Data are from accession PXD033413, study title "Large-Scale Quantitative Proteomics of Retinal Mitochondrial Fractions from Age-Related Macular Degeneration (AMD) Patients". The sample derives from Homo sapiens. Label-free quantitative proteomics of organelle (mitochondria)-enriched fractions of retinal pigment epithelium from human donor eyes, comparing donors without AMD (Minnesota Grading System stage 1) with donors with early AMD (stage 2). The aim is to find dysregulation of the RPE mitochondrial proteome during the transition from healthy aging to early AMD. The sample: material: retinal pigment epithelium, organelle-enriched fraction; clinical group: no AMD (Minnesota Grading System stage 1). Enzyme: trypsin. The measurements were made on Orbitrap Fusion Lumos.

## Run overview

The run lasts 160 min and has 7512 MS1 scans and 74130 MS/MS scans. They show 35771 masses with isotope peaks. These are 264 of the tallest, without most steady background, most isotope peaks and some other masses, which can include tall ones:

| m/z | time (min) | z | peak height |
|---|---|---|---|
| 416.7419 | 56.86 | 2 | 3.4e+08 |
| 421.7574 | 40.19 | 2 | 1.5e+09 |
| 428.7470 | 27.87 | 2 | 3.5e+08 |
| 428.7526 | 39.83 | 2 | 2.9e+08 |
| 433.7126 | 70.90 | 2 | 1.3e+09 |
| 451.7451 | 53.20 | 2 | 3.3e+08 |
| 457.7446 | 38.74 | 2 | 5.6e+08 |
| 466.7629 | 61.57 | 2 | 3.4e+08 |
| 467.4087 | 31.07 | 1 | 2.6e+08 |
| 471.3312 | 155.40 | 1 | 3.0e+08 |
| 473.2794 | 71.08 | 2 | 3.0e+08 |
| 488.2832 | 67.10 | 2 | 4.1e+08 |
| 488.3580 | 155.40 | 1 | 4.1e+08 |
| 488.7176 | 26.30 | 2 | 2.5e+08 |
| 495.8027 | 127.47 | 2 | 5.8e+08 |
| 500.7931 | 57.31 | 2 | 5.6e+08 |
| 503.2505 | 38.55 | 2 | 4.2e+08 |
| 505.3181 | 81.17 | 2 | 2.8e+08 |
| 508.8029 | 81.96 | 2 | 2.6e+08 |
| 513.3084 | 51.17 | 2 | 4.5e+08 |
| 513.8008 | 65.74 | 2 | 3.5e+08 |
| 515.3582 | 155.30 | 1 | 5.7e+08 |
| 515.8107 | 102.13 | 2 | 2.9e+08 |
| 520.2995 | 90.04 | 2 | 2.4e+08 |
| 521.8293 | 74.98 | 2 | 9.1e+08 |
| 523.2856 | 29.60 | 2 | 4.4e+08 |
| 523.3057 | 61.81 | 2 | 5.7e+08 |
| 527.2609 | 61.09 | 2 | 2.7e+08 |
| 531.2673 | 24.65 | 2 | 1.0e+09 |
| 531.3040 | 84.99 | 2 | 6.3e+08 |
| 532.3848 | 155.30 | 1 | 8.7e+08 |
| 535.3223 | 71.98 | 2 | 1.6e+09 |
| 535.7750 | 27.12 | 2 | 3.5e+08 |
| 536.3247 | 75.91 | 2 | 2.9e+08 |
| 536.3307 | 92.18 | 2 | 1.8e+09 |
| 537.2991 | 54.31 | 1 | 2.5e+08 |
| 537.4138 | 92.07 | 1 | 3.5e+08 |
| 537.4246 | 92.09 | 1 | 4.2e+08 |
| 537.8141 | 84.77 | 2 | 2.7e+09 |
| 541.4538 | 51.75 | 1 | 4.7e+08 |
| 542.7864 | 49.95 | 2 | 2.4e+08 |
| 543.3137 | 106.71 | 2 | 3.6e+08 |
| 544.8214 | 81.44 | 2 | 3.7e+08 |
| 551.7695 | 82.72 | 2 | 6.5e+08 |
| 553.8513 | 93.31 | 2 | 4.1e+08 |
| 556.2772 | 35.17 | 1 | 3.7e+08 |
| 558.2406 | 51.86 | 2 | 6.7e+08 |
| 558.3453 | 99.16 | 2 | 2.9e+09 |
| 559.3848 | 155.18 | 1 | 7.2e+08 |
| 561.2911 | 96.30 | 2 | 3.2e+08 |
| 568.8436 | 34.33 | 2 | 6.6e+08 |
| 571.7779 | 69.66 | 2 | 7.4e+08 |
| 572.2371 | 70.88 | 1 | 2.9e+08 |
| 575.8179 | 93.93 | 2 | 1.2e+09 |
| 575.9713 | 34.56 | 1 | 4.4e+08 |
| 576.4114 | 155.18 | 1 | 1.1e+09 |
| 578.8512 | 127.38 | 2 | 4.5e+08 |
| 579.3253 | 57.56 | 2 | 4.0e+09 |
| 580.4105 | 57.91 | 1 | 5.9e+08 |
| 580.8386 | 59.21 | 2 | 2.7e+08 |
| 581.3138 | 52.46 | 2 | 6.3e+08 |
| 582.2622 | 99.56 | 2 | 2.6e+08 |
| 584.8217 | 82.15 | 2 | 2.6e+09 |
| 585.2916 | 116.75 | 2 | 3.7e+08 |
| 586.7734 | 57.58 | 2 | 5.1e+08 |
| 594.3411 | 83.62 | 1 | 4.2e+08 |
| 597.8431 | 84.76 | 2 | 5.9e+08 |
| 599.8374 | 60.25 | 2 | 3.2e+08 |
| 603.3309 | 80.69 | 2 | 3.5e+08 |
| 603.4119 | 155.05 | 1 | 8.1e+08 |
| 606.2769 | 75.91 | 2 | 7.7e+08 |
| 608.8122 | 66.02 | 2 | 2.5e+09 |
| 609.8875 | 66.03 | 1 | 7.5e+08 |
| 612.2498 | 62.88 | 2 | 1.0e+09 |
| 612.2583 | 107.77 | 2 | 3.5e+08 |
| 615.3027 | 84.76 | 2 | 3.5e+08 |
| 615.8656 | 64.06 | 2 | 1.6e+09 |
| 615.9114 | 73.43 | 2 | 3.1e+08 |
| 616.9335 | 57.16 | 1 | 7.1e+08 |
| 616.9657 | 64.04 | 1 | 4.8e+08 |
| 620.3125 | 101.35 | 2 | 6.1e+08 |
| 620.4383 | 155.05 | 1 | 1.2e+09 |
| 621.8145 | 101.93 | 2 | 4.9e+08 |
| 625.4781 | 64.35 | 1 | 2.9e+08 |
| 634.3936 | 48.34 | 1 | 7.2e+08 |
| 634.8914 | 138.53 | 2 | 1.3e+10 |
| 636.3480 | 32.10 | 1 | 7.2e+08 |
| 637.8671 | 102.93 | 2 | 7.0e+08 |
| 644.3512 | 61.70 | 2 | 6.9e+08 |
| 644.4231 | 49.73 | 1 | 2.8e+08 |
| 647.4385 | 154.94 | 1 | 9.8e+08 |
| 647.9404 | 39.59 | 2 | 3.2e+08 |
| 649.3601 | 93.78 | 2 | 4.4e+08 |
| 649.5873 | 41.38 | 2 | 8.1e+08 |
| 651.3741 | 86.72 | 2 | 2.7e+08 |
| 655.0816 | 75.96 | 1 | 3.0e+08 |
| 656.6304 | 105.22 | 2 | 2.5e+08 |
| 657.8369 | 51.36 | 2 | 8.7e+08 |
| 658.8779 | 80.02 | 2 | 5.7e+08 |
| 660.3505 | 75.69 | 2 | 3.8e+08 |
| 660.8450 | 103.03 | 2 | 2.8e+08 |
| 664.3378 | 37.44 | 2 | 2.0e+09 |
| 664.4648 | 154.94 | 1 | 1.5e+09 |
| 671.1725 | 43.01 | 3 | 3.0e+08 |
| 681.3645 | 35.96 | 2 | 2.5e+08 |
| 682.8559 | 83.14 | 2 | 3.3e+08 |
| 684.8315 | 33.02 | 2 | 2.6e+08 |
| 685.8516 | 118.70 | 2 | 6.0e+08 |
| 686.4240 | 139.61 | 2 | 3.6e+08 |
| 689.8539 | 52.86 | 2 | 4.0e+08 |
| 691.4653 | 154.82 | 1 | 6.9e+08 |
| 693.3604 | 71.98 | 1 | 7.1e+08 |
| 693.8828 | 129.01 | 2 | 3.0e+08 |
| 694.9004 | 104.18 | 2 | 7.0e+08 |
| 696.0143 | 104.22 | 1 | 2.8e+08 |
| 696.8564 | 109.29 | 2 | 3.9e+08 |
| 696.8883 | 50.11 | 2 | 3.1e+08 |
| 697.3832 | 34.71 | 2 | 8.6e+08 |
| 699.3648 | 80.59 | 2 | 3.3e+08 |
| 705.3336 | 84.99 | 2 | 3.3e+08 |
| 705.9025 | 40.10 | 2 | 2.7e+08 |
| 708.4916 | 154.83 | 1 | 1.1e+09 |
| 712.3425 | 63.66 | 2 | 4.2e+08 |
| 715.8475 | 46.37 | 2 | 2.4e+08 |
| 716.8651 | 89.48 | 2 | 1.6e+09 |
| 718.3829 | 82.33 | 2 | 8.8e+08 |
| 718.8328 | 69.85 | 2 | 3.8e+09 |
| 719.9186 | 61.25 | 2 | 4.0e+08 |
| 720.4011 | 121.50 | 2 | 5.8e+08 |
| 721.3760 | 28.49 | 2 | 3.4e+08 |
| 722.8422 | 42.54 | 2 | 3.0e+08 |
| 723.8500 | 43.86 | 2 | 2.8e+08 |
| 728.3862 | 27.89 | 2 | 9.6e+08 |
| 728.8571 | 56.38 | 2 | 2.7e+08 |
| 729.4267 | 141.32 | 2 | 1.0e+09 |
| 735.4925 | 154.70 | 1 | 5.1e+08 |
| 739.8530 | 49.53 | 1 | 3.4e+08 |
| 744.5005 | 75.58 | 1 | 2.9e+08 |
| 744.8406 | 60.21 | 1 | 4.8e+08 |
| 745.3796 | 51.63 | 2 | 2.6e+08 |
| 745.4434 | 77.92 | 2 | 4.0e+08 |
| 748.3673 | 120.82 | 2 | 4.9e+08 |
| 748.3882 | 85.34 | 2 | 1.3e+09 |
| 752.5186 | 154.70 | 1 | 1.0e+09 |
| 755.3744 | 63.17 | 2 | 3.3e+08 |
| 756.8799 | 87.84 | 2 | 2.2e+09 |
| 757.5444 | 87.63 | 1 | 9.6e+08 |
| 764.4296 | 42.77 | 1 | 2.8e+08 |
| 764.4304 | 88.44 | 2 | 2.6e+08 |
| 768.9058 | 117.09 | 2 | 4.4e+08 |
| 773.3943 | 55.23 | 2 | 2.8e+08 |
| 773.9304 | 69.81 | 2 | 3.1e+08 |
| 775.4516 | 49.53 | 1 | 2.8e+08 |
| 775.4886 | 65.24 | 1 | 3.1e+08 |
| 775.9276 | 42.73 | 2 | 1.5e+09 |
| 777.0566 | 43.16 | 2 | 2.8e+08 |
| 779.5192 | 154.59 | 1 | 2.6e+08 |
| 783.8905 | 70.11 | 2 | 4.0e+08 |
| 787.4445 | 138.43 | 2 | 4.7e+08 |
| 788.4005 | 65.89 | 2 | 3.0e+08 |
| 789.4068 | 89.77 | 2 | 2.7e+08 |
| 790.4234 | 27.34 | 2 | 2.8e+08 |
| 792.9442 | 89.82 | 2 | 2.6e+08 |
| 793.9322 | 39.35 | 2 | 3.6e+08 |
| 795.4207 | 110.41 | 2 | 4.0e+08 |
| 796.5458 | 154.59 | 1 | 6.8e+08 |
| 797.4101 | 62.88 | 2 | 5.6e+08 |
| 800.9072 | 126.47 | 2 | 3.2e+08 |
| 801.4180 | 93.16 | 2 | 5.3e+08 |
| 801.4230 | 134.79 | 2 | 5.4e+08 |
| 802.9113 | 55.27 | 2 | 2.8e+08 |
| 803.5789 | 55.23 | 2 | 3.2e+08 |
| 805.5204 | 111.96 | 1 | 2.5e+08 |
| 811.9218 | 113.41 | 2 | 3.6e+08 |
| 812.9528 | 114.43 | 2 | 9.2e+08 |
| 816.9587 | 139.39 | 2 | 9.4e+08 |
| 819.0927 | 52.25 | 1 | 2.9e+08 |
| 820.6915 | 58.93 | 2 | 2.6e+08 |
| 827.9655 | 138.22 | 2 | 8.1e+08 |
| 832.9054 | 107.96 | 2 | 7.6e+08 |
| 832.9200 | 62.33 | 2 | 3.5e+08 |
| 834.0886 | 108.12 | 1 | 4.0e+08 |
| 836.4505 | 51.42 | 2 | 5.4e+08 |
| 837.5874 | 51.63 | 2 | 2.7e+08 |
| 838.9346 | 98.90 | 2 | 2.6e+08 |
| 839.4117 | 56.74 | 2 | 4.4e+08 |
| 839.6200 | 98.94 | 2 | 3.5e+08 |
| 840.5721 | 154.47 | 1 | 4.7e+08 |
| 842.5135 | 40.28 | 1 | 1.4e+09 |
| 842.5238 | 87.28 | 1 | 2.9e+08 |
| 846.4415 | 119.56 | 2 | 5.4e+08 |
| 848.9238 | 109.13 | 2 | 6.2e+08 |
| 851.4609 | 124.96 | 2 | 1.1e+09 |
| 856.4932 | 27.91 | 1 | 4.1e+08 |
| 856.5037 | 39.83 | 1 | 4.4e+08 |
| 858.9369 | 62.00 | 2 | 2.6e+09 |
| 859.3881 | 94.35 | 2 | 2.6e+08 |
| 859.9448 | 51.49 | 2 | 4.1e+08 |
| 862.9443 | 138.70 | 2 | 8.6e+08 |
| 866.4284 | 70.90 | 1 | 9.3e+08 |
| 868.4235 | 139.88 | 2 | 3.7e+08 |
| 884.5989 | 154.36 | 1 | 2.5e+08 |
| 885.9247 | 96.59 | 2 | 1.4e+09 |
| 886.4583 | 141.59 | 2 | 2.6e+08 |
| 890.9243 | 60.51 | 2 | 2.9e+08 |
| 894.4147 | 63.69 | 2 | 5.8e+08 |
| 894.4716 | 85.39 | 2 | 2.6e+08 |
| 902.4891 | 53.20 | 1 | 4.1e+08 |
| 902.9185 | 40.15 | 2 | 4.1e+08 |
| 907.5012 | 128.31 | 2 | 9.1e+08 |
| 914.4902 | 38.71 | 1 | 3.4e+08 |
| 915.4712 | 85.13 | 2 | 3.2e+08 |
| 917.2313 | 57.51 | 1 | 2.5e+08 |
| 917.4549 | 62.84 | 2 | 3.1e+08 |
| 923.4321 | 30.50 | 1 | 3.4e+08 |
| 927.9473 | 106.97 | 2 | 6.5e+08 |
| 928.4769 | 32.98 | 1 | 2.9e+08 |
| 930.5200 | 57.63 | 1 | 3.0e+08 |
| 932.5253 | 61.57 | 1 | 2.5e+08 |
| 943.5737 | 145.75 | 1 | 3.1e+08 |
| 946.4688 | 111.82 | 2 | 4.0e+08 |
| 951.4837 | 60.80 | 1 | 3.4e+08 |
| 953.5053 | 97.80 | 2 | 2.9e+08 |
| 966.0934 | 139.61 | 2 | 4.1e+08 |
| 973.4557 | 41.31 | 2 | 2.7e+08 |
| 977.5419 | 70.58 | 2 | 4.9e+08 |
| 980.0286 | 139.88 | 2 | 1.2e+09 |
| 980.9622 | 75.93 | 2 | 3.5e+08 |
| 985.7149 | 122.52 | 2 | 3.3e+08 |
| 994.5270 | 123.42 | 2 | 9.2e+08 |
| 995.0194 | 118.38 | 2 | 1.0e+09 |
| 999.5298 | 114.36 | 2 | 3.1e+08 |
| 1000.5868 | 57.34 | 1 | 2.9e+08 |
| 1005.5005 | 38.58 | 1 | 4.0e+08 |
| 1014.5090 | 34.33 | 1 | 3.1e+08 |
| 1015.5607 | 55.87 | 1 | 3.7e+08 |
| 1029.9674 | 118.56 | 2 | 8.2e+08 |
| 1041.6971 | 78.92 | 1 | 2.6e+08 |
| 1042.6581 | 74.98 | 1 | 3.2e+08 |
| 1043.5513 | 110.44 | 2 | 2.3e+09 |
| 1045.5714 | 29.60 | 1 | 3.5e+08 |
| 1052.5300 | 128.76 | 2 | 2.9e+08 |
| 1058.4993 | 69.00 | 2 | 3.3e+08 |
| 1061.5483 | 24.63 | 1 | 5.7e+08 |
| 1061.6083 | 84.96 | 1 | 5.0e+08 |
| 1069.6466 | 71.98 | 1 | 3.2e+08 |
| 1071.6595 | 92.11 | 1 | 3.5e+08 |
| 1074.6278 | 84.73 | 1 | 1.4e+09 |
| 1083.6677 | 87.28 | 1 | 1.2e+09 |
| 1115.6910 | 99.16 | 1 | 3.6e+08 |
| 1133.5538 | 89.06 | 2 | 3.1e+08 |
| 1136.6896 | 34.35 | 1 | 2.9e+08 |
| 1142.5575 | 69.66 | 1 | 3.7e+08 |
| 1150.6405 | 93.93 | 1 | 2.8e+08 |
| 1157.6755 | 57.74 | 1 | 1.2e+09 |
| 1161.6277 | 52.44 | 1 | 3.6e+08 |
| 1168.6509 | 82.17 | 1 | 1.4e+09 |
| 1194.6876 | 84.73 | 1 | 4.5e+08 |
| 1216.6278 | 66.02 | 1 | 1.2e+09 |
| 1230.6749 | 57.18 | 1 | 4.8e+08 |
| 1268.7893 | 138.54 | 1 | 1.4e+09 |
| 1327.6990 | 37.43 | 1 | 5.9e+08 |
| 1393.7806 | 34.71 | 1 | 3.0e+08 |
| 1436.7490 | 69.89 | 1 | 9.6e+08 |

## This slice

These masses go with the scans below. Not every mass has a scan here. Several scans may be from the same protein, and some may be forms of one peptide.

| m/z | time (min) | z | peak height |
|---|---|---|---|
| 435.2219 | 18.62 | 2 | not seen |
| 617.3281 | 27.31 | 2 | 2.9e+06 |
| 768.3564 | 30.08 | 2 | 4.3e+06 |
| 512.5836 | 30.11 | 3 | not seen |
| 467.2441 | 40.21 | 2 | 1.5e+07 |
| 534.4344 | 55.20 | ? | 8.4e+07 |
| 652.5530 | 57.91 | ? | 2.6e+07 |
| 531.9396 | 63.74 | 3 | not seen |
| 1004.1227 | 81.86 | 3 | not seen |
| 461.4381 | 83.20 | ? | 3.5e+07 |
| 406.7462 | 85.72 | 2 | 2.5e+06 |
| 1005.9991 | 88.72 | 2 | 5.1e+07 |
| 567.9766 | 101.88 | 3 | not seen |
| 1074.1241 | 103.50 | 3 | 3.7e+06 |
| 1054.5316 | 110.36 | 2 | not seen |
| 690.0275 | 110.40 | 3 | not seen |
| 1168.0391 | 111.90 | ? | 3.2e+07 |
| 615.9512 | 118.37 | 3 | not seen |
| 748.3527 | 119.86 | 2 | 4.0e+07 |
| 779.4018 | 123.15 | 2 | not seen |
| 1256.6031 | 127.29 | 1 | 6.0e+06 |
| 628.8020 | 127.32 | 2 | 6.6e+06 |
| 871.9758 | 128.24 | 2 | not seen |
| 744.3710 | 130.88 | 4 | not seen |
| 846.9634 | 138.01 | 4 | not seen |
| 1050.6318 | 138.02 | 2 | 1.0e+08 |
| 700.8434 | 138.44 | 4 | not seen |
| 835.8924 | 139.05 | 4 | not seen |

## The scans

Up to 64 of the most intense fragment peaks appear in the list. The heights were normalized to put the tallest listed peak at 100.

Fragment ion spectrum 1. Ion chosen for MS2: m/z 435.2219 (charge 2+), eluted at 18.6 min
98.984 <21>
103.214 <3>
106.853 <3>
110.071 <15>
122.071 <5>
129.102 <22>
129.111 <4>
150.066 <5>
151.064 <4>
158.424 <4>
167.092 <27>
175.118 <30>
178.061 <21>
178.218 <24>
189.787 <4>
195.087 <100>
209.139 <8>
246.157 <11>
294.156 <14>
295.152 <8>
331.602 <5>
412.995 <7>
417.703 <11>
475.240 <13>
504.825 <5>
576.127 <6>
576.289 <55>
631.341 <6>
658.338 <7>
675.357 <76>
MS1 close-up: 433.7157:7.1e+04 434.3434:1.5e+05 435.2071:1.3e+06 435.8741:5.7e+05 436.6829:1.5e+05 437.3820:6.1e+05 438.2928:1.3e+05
Fragment matches:
ion	m/z
y1	175.118
y3	475.240
y4	576.289
y5	675.357
b2	195.087
b3	294.156
y2-17	295.152
a2	167.092
imm. H	110.071
Match: GHVTYHR
Estimated probability: 95%

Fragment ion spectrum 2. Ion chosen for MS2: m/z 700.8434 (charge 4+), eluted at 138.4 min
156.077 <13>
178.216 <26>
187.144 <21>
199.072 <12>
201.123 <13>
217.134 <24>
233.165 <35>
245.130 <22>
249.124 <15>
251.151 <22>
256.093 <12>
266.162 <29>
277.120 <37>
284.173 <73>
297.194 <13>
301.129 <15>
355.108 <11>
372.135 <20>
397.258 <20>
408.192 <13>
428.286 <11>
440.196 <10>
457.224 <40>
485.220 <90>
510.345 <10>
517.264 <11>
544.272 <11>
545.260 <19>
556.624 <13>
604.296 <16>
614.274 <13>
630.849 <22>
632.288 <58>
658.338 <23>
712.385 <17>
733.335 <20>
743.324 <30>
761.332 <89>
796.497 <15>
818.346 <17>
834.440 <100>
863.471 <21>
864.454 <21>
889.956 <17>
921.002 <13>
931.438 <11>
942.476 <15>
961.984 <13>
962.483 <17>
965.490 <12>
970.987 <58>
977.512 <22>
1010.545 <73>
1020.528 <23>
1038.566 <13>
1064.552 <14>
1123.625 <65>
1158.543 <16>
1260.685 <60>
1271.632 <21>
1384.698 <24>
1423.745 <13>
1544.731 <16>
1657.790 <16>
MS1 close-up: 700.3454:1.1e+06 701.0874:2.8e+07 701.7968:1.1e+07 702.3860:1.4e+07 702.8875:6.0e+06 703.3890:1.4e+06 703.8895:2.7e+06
Fragment matches:
ion	m/z
y2	284.173
y3	397.258
y4	510.345
y8	863.471
y9	1010.545
y10	1123.625
y11	1260.685
y11^2	630.849
y12	1423.745
y12^2	712.385
y14^2	834.440
y14^3	556.624
y16^2	942.476
y17^2	970.987
y18^2	1020.528
b4	372.135
b5	485.220
b6	632.288
b7	761.332
y2-18	266.162
y15-18^2	889.956
y17-18^2	961.984
y17-17^2	962.483
b6-18	614.274
b7-18	743.324
a5	457.224
a6	604.296
a7	733.335
internal PF-28	217.134
internal PF	245.130
internal FE-28	249.124
internal HL	251.151
internal FE	277.120
internal YH	301.129
internal PFY	408.192
internal PFYHL	658.338
Match: C[+57.0215]GPGLFEVGSEPFYHLFD[-18.0106]GQALLHK
Estimated probability: 85%
Close rivals: none of these - 15%

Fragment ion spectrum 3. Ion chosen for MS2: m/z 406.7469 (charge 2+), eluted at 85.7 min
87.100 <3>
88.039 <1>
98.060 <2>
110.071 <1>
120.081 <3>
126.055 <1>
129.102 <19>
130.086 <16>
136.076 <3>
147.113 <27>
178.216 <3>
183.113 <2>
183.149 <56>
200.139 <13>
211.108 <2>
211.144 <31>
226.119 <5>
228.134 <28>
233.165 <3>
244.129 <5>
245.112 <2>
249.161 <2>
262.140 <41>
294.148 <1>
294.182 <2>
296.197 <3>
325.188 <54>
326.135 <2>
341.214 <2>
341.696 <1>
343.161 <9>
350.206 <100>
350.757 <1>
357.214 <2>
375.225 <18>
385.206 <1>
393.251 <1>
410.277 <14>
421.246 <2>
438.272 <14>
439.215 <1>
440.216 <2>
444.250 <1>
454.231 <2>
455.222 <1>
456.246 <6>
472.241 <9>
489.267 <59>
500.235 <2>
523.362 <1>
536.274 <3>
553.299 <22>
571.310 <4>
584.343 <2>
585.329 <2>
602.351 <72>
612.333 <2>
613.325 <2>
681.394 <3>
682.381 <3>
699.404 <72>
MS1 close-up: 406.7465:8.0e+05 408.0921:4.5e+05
Fragment matches:
ion	m/z
y1	147.113
y2	262.140
y3	375.225
y4	489.267
y5	602.351
y6	699.404
y6^2	350.206
b2	211.144
b4	438.272
y1-18	129.102
y1-17	130.086
y2-18	244.129
y2-17	245.112
y3-18	357.214
y4-17	472.241
y5-18	584.343
y5-17	585.329
y6-18	681.394
y6-17	682.381
y6-17^2	341.696
b4-17	421.246
a2	183.149
a4	410.277
internal LN-28	200.139
internal LN	228.134
internal PLN	325.188
internal NID	343.161
internal LNID	456.246
internal PLNID	553.299
imm. D	88.039
Match: LPLNIDK
Estimated probability: 99%

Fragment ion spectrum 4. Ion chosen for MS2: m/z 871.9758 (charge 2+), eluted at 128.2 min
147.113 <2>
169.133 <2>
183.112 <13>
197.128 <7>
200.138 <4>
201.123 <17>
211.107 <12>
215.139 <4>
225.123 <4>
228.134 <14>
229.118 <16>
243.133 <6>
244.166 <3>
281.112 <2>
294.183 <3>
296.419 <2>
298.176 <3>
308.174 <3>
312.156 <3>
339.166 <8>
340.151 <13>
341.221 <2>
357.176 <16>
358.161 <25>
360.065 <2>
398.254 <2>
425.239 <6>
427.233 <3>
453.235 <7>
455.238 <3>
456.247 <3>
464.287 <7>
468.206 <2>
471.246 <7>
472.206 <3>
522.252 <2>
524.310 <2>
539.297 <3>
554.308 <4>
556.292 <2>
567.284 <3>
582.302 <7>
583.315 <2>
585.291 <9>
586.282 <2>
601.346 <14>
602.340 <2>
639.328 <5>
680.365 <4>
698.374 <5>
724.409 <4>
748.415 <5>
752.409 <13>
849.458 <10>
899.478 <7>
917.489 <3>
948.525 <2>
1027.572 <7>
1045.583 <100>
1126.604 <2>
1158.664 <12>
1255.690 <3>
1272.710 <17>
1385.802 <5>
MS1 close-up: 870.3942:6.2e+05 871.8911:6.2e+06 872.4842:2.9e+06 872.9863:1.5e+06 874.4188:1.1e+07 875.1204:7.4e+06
Fragment matches:
ion	m/z
y1	147.113
y2	294.183
y4	464.287
y5	601.346
y6	748.415
y7	849.458
y7^2	425.239
y8	948.525
y9	1045.583
y10	1158.664
y11	1272.710
y12	1385.802
b2	229.118
b3	358.161
b4	471.246
b5	585.291
b6	698.374
y9-18	1027.572
y11-17	1255.690
b2-18	211.107
b3-18	340.151
b4-18	453.235
b5-18	567.284
b6-18	680.365
a2	201.123
internal PV-28	169.133
internal PV	197.128
internal IN-28	200.138
internal EI-28	215.139
internal EI-18	225.123
internal IN	228.134
internal EI	243.133
internal PVT	298.176
internal HGL	308.174
internal EIN-18	339.166
internal INI	341.221
internal EIN	357.176
internal FHGL	455.238
internal VEIN	456.247
internal PVTFH	582.302
internal PVTFHG	639.328
Match: EVEINIPVTFHGLFK
Estimated probability: 99%

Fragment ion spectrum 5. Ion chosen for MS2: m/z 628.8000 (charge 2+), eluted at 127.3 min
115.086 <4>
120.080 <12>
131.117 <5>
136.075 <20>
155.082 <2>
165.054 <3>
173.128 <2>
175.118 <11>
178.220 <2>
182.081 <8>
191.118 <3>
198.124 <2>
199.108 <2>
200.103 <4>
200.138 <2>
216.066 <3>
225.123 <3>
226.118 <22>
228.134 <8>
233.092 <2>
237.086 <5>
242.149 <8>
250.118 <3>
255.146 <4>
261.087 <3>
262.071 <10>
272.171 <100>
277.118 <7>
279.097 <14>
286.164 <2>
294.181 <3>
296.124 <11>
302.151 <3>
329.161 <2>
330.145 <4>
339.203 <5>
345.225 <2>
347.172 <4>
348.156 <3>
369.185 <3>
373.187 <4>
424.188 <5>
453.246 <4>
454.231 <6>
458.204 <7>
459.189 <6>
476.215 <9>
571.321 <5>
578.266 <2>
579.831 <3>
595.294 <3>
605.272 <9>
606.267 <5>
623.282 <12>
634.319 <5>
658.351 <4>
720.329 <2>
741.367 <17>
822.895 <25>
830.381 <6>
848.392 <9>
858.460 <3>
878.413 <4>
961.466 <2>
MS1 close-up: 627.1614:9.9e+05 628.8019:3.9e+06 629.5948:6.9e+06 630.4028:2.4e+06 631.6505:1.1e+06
Fragment matches:
ion	m/z
y1	182.081
y2	296.124
y5	634.319
b2	200.103
b3	347.172
b4	476.215
b5	623.282
b6	720.329
b7	848.392
y2-17	279.097
b3-18	329.161
b3-17	330.145
b4-18	458.204
b4-17	459.189
b5-18	605.272
b7-18	830.381
internal PQI	339.203
internal AFE	348.156
internal FPQ	373.187
internal FEF	424.188
internal PQIN	453.246
imm. F	120.080
imm. Y	136.075
Match: QAFEFPQINY
Estimated probability: 99%

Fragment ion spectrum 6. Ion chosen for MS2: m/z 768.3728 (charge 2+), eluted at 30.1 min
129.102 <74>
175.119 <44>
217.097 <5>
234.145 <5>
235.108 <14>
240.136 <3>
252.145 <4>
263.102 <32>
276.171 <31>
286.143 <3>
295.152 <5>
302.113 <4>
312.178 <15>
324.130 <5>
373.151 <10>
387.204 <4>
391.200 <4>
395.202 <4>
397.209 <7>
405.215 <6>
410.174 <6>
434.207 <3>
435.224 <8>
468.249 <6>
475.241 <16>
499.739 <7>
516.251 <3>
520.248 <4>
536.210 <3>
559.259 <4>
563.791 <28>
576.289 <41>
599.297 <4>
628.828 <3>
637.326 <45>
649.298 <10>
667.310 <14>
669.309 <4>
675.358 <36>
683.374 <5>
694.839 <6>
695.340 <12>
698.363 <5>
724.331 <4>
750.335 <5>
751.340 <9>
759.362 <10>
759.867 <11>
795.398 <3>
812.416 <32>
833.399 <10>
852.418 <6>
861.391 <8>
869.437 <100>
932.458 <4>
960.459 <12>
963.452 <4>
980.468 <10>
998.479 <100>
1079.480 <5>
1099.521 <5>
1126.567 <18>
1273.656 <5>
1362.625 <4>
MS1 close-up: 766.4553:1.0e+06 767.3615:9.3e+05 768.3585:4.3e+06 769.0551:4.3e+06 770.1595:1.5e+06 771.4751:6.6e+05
Against scan 1, this peptide measures about 666.30 Da heavier. Recurring here: that scan's y1, y3, y4 and y5. Moved by the same mass: scan 1's b2 to 861.391 (b7 here), b3 to 960.459 (b8 here).
Fragment matches:
ion	m/z
y1	175.119
y2	312.178
y3	475.241
y4	576.289
y5	675.358
y6	812.416
y7	869.437
y7^2	435.224
y8	998.479
y9	1126.567
y9^2	563.791
y10	1273.656
y10^2	637.326
y11^2	694.839
b2	263.102
b3	410.174
b5	667.310
b6	724.331
b7	861.391
b8	960.459
y2-17	295.152
y4-17	559.259
y7-17	852.418
y8-18	980.468
b5-18	649.298
a2	235.108
a7	833.399
a8	932.458
precursor-18^2	759.362
precursor-17^2	759.867
internal FK	276.171
internal EGH	324.130
internal FKE-18	387.204
internal DFK	391.200
internal GHVT	395.202
internal FKE	405.215
Match: FDFKEGHVTYHR
Estimated probability: 99%

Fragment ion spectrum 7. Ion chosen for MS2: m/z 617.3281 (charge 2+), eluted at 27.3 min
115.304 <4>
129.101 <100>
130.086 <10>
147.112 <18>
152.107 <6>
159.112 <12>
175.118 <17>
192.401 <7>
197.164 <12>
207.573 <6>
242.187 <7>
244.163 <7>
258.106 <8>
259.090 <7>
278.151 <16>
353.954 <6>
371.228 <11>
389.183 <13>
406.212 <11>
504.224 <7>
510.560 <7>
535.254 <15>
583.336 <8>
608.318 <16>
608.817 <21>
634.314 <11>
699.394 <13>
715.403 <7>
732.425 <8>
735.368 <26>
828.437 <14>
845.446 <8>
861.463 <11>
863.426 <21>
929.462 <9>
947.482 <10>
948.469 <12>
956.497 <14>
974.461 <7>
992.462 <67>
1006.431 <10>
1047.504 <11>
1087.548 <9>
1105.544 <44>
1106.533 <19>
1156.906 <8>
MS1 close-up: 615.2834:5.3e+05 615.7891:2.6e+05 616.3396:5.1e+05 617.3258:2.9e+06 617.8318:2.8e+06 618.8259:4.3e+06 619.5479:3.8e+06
Fragment matches:
ion	m/z
y1	147.112
y2	278.151
y3	406.212
y4	535.254
y5	634.314
y6	735.368
y7	863.426
y8	992.462
y9	1105.544
b2	242.187
b3	371.228
b6	699.394
b7	828.437
b8	956.497
b9	1087.548
y1-18	129.101
y1-17	130.086
y3-17	389.183
y8-18	974.461
precursor-18^2	608.318
precursor-17^2	608.817
internal EQ	258.106
Match: KLEQTVEQMK
Estimated probability: 99%

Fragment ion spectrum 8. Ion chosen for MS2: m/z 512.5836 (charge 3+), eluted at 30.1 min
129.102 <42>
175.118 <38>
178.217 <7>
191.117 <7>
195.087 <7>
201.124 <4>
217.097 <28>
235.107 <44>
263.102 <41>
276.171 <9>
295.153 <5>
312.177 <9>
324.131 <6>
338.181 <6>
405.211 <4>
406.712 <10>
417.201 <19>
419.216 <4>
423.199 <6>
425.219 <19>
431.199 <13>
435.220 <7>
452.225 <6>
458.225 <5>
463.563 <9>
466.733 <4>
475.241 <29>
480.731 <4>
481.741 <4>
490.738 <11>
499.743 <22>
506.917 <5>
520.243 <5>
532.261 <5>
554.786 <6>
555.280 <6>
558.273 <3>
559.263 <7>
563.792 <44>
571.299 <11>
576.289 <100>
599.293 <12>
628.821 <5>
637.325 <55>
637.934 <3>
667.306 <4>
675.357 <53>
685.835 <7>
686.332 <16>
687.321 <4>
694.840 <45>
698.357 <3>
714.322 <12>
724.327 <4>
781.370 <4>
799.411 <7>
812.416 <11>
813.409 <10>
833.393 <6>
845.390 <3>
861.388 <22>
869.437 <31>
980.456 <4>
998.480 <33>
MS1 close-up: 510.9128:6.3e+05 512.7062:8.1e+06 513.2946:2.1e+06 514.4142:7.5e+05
The same neutral mass as scan 6, in a different charge state and at about the same time. Recurring here: that scan's y5, y6, y7, y7^2, y8, y9^2, y10^2 and y11^2.
Fragment matches:
ion	m/z
y1	175.118
y2	312.177
y3	475.241
y4	576.289
y5	675.357
y5^2	338.181
y6	812.416
y6^2	406.712
y7	869.437
y7^2	435.220
y8	998.480
y8^2	499.743
y9^2	563.792
y10^2	637.325
y10^3	425.219
y11^2	694.840
y11^3	463.563
b2	263.102
b5	667.306
b6	724.327
b7	861.388
b7^2	431.199
b8^2	480.731
y2-17	295.153
y4-18	558.273
y4-17	559.263
y8-18^2	490.738
y9-18^2	554.786
y9-17^2	555.280
y11-18^2	685.835
a2	235.107
a7	833.393
internal GH	195.087
internal VT	201.124
internal FK	276.171
internal EGH	324.131
internal FKE	405.211
internal EGHV	423.199
internal KEGH	452.225
internal DFKE	520.243
Match: FDFKEGHVTYHR
Estimated probability: 99%

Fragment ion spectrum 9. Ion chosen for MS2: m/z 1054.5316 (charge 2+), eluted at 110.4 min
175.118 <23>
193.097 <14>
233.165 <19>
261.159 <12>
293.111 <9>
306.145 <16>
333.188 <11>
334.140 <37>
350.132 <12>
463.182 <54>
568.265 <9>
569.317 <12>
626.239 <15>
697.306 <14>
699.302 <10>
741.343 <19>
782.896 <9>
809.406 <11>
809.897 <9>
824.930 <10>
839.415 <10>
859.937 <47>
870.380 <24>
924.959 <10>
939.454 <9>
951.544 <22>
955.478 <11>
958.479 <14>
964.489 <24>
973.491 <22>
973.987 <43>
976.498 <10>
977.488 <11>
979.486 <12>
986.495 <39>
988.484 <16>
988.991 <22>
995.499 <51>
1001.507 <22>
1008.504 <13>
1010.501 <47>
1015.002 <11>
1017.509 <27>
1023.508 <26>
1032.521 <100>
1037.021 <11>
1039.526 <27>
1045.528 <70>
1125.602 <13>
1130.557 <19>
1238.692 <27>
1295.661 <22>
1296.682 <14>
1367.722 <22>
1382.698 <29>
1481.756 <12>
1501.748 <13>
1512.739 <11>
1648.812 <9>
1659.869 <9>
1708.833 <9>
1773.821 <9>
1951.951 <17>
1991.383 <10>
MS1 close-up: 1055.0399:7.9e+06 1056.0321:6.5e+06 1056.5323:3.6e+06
Fragment matches: none
Match: unknown

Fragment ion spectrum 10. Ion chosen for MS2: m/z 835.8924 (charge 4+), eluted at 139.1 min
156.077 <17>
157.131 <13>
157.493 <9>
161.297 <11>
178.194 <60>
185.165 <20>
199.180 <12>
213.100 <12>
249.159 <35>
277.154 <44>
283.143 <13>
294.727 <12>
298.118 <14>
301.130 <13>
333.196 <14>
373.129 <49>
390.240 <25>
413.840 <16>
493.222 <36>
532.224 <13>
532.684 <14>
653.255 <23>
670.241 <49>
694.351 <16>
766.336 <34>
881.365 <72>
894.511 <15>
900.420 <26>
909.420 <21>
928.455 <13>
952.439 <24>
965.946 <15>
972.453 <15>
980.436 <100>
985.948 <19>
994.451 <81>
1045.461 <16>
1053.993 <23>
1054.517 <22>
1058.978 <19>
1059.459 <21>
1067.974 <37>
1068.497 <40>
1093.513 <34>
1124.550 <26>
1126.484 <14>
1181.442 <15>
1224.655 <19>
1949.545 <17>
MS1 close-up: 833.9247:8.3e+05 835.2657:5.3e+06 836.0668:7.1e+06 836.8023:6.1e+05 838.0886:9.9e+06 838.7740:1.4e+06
Fragment matches:
ion	m/z
y2	333.196
y3	493.222
y4	653.255
y5	766.336
y6	881.365
y7	980.436
y8	1093.513
b16^2	965.946
b17^2	994.451
b18^2	1067.974
b15-17^2	900.420
b17-17^2	985.948
b18-18^2	1058.978
b18-17^2	1059.459
Match: TSPFNLFHHINTYEDNGFLIVDLC[+57.0215]C[+57.0215]WK
Estimated probability: 90%

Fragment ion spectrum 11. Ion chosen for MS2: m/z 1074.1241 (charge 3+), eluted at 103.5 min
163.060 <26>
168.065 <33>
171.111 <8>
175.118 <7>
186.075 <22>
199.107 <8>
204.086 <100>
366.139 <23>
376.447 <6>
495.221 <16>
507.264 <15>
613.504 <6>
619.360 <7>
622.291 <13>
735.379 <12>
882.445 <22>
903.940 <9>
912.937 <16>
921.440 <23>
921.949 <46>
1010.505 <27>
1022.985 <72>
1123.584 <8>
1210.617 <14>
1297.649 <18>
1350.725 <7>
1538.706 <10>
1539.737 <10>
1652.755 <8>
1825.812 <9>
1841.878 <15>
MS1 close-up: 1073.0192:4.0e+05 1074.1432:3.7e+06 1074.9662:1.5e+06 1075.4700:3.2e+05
Fragment matches:
ion	m/z
y1	175.118
y4	507.264
y5	622.291
y6	735.379
y7	882.445
y8	1010.505
y9	1123.584
y10	1210.617
y11	1297.649
b2	199.107
a2	171.111
HexNAc-2H2O oxonium	168.065
HexNAc-H2O oxonium	186.075
HexNAc oxonium	204.086
HexHexNAc oxonium	366.139
Y0^2	921.440
Y1^2	1022.985
Y0	1841.878
Y0^2 isotope	921.949
Match: TPMTN[+1378.4757]SSIQFLDNAFR
Estimated probability: 90%

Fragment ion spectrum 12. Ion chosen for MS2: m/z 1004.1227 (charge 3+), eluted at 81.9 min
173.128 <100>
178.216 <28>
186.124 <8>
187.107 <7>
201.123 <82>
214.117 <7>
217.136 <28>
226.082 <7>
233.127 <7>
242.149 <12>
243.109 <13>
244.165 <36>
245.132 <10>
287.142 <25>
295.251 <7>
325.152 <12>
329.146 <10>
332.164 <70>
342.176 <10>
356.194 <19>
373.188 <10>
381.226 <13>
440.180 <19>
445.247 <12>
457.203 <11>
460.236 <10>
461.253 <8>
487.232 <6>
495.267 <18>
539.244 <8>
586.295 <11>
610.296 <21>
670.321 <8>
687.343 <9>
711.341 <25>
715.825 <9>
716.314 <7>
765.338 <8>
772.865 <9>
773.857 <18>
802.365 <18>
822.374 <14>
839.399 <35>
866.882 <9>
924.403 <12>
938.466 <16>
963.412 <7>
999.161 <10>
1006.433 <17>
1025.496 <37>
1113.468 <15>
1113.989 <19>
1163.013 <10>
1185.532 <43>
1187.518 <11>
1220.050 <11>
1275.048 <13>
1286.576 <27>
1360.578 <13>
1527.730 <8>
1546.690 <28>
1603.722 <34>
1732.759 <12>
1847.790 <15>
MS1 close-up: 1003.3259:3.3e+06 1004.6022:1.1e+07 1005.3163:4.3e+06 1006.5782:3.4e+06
Fragment matches:
ion	m/z
y2	244.165
y3	381.226
y4	495.267
y5	610.296
y6	711.341
y7	839.399
y8	938.466
y9	1025.496
y10	1185.532
y11	1286.576
y13	1546.690
y13^2	773.857
y14	1603.722
y14^2	802.365
y15	1732.759
y15^2	866.882
y16	1847.790
y16^2	924.403
b2	201.123
b3	332.164
b4	445.247
b6	687.343
y7-17	822.374
y12-18^2	716.314
y13-17^2	765.338
y22-17^2	1275.048
b6-17	670.321
a2	173.128
internal NV-28	186.124
internal SV	187.107
internal NV	214.117
internal IM-28	217.136
internal IQ	242.149
internal QN	243.109
internal IM	245.132
internal NVD	329.146
internal QNV	342.176
internal IQN	356.194
internal MIQ	373.188
internal QNVD	457.203
internal MIQN	487.232
Match: SIMIQNVDVYDEGPYTC[+57.0215]SVQTDNHPK
Estimated probability: 99%

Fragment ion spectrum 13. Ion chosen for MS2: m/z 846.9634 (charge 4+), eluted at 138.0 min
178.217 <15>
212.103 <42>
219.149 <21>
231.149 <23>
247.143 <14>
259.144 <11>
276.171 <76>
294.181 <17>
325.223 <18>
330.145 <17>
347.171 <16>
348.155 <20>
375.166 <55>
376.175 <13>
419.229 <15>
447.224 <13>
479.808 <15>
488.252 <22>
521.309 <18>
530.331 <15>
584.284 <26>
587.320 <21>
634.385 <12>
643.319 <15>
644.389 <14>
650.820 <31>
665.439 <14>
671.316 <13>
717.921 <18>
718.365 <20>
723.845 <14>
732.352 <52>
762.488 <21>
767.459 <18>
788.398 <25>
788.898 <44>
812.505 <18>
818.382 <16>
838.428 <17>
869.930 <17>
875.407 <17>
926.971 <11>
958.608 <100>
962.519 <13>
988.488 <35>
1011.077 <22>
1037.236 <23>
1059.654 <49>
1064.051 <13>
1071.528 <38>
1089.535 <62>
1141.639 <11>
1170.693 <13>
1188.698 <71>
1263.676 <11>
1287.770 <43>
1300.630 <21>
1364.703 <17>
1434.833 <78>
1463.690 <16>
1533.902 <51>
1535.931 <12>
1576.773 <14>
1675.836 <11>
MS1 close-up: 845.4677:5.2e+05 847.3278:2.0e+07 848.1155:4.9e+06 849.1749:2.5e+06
Fragment matches:
ion	m/z
y2	294.181
y4	521.309
y5	634.385
y6	762.488
y8	958.608
y8^2	479.808
y9	1059.654
y9^2	530.331
y10	1188.698
y11	1287.770
y11^2	644.389
y12	1434.833
y12^2	717.921
y13	1533.902
y13^2	767.459
y17^2	1011.077
y27^3	1037.236
b2	276.171
b12	1364.703
b14^2	788.398
b15^2	869.930
y10-18	1170.693
b2-17	259.144
internal PN	212.103
internal VF-28	219.149
internal VF	247.143
internal PVK	325.223
internal PSY-18	330.145
internal PSY	348.155
internal PNY	375.166
internal FGLT	419.229
internal PSYV	447.224
internal PNYI	488.252
internal PSYVH	584.284
internal PNYIV	587.320
internal PVKINL	665.439
internal PSYVHS	671.316
b14^2 isotope	788.898
Match: FKPSYVHSFGLTPNYIVFVETPVKINLFK
Estimated probability: 99%

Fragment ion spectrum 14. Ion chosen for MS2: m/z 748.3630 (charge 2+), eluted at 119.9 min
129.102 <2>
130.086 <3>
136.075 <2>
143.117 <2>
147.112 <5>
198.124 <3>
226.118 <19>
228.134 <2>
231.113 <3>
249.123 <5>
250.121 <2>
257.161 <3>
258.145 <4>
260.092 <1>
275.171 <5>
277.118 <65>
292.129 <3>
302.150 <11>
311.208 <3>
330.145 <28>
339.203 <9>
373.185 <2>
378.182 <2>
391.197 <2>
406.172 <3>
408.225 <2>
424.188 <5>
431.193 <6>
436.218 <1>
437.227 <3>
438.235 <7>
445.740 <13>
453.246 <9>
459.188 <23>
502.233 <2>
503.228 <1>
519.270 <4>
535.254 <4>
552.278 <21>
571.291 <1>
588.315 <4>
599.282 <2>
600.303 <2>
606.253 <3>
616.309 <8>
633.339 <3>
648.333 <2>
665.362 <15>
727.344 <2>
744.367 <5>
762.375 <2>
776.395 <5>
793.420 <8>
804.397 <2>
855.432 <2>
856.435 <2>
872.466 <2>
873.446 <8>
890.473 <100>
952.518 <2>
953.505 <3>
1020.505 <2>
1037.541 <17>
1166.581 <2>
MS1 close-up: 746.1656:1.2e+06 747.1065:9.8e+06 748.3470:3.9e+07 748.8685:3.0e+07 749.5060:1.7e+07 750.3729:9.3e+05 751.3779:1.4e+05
Fragment matches:
ion	m/z
y1	147.112
y2	275.171
y3	438.235
y4	552.278
y5	665.362
y6	793.420
y7	890.473
y7^2	445.740
y8	1037.541
y8^2	519.270
y9	1166.581
b3	330.145
b4	459.188
b5	606.253
y1-18	129.102
y1-17	130.086
y2-18	257.161
y2-17	258.145
y4-17	535.254
y5-17	648.333
y6-17	776.395
y7-17	873.446
y7-17^2	437.227
y8-17	1020.505
a3	302.150
a4	431.193
internal PQ-28	198.124
internal PQ	226.118
internal IN	228.134
internal FE-28	249.123
internal FE	277.118
internal YQ	292.129
internal PQI	339.203
internal FPQ	373.185
internal INY	391.197
internal NYQ	406.172
internal FEF	424.188
internal PQIN	453.246
internal EFPQ	502.233
internal PQINY	616.309
internal PQINYQ	744.367
imm. Y	136.075
Match: [-17.0265]-QAFEFPQINYQK
Estimated probability: 99%

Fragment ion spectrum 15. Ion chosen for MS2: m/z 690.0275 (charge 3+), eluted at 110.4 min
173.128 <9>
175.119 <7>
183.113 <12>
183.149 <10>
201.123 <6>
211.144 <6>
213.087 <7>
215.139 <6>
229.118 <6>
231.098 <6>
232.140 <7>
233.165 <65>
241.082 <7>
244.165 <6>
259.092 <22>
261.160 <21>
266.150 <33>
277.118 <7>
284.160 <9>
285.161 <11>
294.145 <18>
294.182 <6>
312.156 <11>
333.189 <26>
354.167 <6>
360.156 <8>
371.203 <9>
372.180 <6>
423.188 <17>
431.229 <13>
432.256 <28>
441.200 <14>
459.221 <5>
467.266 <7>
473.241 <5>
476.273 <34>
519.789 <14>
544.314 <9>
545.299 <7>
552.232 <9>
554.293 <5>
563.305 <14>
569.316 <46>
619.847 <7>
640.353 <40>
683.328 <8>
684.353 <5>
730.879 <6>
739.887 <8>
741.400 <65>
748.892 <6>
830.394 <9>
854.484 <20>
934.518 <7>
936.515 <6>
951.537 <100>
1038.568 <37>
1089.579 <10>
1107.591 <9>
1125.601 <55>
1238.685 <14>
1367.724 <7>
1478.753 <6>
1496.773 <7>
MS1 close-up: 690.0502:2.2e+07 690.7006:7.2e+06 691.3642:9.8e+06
Fragment matches: none
Match: none found

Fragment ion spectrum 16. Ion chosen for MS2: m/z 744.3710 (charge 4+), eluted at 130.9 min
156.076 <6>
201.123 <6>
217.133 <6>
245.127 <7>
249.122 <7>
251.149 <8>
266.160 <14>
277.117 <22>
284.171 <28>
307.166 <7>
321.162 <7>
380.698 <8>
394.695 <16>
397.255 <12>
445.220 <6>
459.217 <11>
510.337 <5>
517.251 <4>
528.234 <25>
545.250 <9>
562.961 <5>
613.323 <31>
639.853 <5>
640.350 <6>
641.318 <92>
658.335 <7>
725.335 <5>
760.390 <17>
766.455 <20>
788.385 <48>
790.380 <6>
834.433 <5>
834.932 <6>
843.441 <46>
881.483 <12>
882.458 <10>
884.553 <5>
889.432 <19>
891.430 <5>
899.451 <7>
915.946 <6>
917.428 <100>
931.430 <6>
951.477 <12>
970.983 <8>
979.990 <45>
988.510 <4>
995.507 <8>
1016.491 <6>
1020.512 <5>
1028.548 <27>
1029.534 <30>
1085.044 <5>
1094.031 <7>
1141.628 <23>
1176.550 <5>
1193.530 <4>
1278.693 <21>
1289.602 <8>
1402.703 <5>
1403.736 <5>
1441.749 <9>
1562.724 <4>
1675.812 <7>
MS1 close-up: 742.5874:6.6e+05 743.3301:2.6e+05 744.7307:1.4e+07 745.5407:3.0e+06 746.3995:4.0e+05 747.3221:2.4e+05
Against scan 2, the neutral mass is about 174.11 Da heavier. The peaks in common include scan 2's y2, y3 and y4.
Fragment matches:
ion	m/z
y2	284.171
y3	397.255
y4	510.337
y7	766.455
y8	881.483
y9	1028.548
y10	1141.628
y11	1278.693
y11^2	639.853
y12	1441.749
y14^2	843.441
y16^2	951.477
y17^2	979.990
b5	528.234
b6	641.318
b6^2	321.162
b7	788.385
b7^2	394.695
b8	917.428
b8^2	459.217
b9	1016.491
b12	1289.602
y2-18	266.160
y14-18^2	834.433
y14-17^2	834.932
y15-17^2	899.451
y17-18^2	970.983
y18-18^2	1020.512
y19-18^2	1085.044
a6	613.323
a7	760.390
a8	889.432
internal PF-28	217.133
internal PF	245.127
internal FE-28	249.122
internal HL	251.149
internal FE	277.117
internal PFYH	545.250
internal PFYHL	658.335
y11^2 isotope	640.350
Match: RC[+57.0215]GPGLFEVGSEPFYHLFDGQALLHK
Estimated probability: 99%

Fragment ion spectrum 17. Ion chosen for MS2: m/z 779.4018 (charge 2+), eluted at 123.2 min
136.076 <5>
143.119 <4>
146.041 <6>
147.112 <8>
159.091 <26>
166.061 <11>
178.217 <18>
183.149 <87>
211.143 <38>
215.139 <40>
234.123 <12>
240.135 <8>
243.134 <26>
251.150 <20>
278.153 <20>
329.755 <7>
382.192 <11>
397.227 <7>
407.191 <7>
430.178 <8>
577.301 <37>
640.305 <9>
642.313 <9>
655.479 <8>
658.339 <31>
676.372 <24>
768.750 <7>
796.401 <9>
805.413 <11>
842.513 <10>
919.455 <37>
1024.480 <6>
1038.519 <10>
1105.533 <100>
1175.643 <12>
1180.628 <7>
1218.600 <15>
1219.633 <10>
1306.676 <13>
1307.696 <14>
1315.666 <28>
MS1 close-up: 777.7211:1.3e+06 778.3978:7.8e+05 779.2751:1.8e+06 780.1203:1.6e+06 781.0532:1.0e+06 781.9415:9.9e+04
Fragment matches:
ion	m/z
y1	147.112
y2	278.153
y3	407.191
y5	577.301
y6	676.372
y7	805.413
y8	919.455
y9	1105.533
y10	1218.600
y11	1315.666
y11^2	658.339
b2	243.134
b9	1038.519
a2	215.139
internal PI-28	183.149
internal PI	211.143
internal PIWNE	640.305
imm. W	159.091
Match: LEPIWNEVGLEMK
Estimated probability: 99%

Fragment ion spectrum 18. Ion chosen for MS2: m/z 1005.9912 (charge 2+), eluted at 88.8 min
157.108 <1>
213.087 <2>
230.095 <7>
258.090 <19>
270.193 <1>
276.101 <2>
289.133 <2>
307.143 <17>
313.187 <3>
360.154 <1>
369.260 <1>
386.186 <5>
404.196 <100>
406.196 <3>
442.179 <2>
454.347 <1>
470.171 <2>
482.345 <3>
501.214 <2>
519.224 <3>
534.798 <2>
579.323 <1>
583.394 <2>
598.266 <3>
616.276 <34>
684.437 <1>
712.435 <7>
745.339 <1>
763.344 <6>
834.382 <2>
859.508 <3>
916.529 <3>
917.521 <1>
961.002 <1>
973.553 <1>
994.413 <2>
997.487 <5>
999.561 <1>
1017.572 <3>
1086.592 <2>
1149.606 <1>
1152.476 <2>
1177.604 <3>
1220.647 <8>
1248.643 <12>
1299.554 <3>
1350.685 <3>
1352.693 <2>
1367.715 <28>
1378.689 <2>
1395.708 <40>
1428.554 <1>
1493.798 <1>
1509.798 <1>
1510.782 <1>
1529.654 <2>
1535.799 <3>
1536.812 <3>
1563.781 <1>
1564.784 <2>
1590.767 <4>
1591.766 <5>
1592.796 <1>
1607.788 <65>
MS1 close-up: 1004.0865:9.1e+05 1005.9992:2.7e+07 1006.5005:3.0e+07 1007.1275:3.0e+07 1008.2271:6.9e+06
Fragment matches:
ion	m/z
y2	307.143
y3	404.196
y4	519.224
y5	616.276
y6	763.344
y7	834.382
y8	994.413
y10	1152.476
y11	1299.554
y13	1529.654
b2	270.193
b3	369.260
b4	482.345
b5	583.394
b6	712.435
b7	859.508
b8	916.529
b9	1017.572
b10	1177.604
b11	1248.643
b12	1395.708
b14	1607.788
y2-18	289.133
y3-18	386.186
y4-18	501.214
y5-18	598.266
y6-18	745.339
b9-18	999.561
b12-17	1378.689
b14-17	1590.767
a4	454.347
a6	684.437
a10	1149.606
a11	1220.647
a12	1367.715
precursor-17^2	997.487
internal PD	213.087
internal PC[+57.0215]-28	230.095
internal PC[+57.0215]	258.090
internal FPD	360.154
internal PDPC[+57.0215]	470.171
b14-17 isotope	1591.766
Match: RIVITEFGTC[+57.0215]AFPDPC[+57.0215]K
Estimated probability: 99%

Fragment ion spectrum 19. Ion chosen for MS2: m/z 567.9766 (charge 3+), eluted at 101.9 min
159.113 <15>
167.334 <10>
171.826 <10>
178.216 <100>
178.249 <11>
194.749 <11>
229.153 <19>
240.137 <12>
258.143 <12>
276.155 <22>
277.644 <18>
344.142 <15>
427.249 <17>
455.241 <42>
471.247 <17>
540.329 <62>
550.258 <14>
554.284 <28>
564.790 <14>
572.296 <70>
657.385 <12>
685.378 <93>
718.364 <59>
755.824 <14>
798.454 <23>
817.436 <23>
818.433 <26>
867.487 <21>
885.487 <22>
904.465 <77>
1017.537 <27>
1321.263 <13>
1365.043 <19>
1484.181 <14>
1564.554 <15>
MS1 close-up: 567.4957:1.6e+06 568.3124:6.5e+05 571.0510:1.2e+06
Fragment matches:
ion	m/z
y2	276.155
y6	718.364
y7	817.436
y8	904.465
y9	1017.537
b3	471.247
b4	572.296
b5	685.378
b6	798.454
b7	885.487
y2-18	258.143
b4-18	554.284
b4-18^2	277.644
b7-18	867.487
a5	657.385
internal DDL	344.142
Match: RWQTLLSVDDLVEK
Estimated probability: 99%

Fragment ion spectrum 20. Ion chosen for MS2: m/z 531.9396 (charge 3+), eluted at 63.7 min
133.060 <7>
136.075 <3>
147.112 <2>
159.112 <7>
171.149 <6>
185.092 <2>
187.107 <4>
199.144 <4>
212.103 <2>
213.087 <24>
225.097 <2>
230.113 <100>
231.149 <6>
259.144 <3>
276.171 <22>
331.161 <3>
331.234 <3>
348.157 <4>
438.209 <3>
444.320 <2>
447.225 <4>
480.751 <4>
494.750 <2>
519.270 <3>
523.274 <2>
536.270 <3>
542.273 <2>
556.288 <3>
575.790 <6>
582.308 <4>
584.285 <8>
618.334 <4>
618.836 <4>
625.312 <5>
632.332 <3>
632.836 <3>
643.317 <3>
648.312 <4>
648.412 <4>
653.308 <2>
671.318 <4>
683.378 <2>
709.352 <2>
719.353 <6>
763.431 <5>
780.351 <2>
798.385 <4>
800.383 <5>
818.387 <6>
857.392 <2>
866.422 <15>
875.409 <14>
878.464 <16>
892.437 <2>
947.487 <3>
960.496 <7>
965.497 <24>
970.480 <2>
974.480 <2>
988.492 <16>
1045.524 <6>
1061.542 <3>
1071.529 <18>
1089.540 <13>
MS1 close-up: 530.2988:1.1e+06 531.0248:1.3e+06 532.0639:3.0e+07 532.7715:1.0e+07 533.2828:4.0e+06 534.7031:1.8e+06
Fragment matches:
ion	m/z
y1	133.060
y2	230.113
y3	331.161
b2	276.171
b10^2	575.790
b11^2	632.332
y2-18	212.103
y2-17	213.087
b2-17	259.144
internal PSY	348.157
internal PSYV	447.225
internal PSYVH	584.285
internal PSYVHS	671.318
imm. Y	136.075
b11^2 isotope	632.836
Match: FKPSYVHSFGLTPN
Estimated probability: 85%
Close rivals: none of these - 15%

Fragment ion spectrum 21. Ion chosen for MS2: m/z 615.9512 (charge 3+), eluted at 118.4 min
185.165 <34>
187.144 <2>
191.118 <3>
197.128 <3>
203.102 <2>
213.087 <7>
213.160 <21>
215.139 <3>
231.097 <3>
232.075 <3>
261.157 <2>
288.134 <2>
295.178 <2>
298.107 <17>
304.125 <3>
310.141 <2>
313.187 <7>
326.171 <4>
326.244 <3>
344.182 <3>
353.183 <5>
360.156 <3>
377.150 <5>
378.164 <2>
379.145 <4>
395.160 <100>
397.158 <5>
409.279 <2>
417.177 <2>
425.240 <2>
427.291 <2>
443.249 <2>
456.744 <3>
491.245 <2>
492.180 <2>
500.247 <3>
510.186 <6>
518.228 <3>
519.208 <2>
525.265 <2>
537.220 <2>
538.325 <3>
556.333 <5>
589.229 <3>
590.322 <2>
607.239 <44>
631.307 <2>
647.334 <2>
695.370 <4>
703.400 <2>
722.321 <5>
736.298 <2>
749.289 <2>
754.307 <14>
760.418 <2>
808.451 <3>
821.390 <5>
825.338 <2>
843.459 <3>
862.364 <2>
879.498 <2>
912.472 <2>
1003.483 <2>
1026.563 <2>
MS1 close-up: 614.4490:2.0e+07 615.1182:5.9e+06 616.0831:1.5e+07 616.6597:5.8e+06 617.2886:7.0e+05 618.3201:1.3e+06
Fragment matches:
ion	m/z
y2	298.107
y3	395.160
y4	510.186
y5	607.239
y5^2	304.125
y6	754.307
y7	825.338
b2	213.160
b3	326.244
b4	427.291
b5	556.333
b6	703.400
b7	760.418
y3-18	377.150
y4-18	492.180
y5-18	589.229
y6-18	736.298
b4-18	409.279
b5-18	538.325
b8-18	843.459
b9-18	1003.483
a2	185.165
internal IT-28	187.144
internal IT-18	197.128
internal TE-28	203.102
internal PD	213.087
internal IT	215.139
internal TE	231.097
internal C[+57.0215]A	232.075
internal PDP	310.141
internal ITE-18	326.171
internal ITE	344.182
internal FPD	360.156
internal TEF	378.164
internal C[+57.0215]AF	379.145
internal VITE	443.249
Match: IVITEFGTC[+57.0215]AFPDPC[+47.9847]K
Estimated probability: 90%

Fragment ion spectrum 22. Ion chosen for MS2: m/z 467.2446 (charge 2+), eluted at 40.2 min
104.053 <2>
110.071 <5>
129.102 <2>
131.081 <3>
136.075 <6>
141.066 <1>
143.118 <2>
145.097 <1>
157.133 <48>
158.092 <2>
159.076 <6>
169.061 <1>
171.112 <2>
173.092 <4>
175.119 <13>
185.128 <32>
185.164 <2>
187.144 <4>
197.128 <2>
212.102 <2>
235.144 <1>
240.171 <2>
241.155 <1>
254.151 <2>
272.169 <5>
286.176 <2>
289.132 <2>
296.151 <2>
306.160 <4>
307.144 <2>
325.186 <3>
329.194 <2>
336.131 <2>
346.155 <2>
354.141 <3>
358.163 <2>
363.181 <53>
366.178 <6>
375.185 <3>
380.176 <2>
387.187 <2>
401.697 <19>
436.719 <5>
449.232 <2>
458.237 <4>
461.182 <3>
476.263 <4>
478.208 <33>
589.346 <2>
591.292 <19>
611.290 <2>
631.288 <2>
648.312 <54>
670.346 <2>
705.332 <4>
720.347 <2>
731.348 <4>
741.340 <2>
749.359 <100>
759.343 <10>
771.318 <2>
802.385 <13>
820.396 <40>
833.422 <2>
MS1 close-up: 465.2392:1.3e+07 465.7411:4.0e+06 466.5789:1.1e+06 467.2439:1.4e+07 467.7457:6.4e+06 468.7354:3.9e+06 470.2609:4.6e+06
Fragment matches:
ion	m/z
y1	175.119
y2	306.160
y3	363.181
y4	478.208
y5	591.292
y5^2	296.151
y6	648.312
y7	749.359
y7^2	375.185
y8	820.396
b2	185.128
b3	286.176
y1-17	158.092
y2-17	289.132
y3-17	346.155
y4-17	461.182
y6-17	631.288
y7-18	731.348
y7-18^2	366.178
y8-18	802.385
y8-18^2	401.697
b4-18	325.186
a2	157.133
precursor-18^2	458.237
internal TG-28	131.081
internal TG-18	141.066
internal GL-28	143.118
internal AT-28	145.097
internal TG	159.076
internal GL	171.112
internal AT	173.092
internal TGLD	387.187
imm. M	104.053
Match: LATGLDGMR
Estimated probability: 99%

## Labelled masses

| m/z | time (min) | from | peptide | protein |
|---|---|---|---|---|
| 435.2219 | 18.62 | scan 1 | GHVTYHR | RPE65 |
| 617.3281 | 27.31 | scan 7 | KLEQTVEQMK | CALCOCO2 |
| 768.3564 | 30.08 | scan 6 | FDFKEGHVTYHR | RPE65 |
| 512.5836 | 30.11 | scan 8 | FDFKEGHVTYHR | RPE65 |
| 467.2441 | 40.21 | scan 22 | LATGLDGMR | OPCML |
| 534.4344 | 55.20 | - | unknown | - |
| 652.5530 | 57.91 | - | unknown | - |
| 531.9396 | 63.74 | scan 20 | FKPSYVHSFGLTPN | RPE65 |
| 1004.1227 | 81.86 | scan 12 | SIMIQNVDVYDEGPYTC[+57.0215]SVQTDNHPK | OPCML |
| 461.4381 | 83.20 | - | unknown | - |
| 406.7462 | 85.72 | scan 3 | LPLNIDK | RPE65 |
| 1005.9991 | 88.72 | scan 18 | RIVITEFGTC[+57.0215]AFPDPC[+57.0215]K | RPE65 |
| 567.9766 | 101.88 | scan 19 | RWQTLLSVDDLVEK | GNS |
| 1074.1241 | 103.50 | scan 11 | TPMTN[+1378.4757]SSIQFLDNAFR | GNS |
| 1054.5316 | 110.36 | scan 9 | unknown | - |
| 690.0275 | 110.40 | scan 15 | unknown | - |
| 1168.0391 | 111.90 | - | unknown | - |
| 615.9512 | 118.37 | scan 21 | IVITEFGTC[+57.0215]AFPDPC[+47.9847]K | RPE65 |
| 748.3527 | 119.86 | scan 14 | [-17.0265]-QAFEFPQINYQK | RPE65 |
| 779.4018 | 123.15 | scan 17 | LEPIWNEVGLEMK | TMX3 |
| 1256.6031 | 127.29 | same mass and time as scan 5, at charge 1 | QAFEFPQINY | RPE65 |
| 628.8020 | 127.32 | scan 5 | QAFEFPQINY | RPE65 |
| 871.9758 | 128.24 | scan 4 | EVEINIPVTFHGLFK | RPE65 |
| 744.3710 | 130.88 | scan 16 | RC[+57.0215]GPGLFEVGSEPFYHLFDGQALLHK | RPE65 |
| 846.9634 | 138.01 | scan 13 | FKPSYVHSFGLTPNYIVFVETPVKINLFK | RPE65 |
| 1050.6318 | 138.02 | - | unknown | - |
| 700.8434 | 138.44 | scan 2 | C[+57.0215]GPGLFEVGSEPFYHLFD[-18.0106]GQALLHK | RPE65 |
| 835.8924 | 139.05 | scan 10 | TSPFNLFHHINTYEDNGFLIVDLC[+57.0215]C[+57.0215]WK | RPE65 |

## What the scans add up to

- Scans 1, 2, 3, 4, 5, 6, 8, 10, 13, 14, 16, 18, 20 and 21: 13 peptides of Retinoid isomerohydrolase (RPE65, Q16518). These scans cover residues 44-81, 97-113, 235-263, 306-332, 370-376, 414-425 and 517-531 of its 533 residues.
- Scans 11 and 19: 2 peptides of N-acetylglucosamine-6-sulfatase (GNS, P15586). These scans cover residues 275-290 and 292-305 of its 552 residues.
- Scans 12 and 22: 2 peptides of Opioid-binding protein/cell adhesion molecule (OPCML, Q14982). These scans cover residues 99-124 and 263-271 of its 345 residues.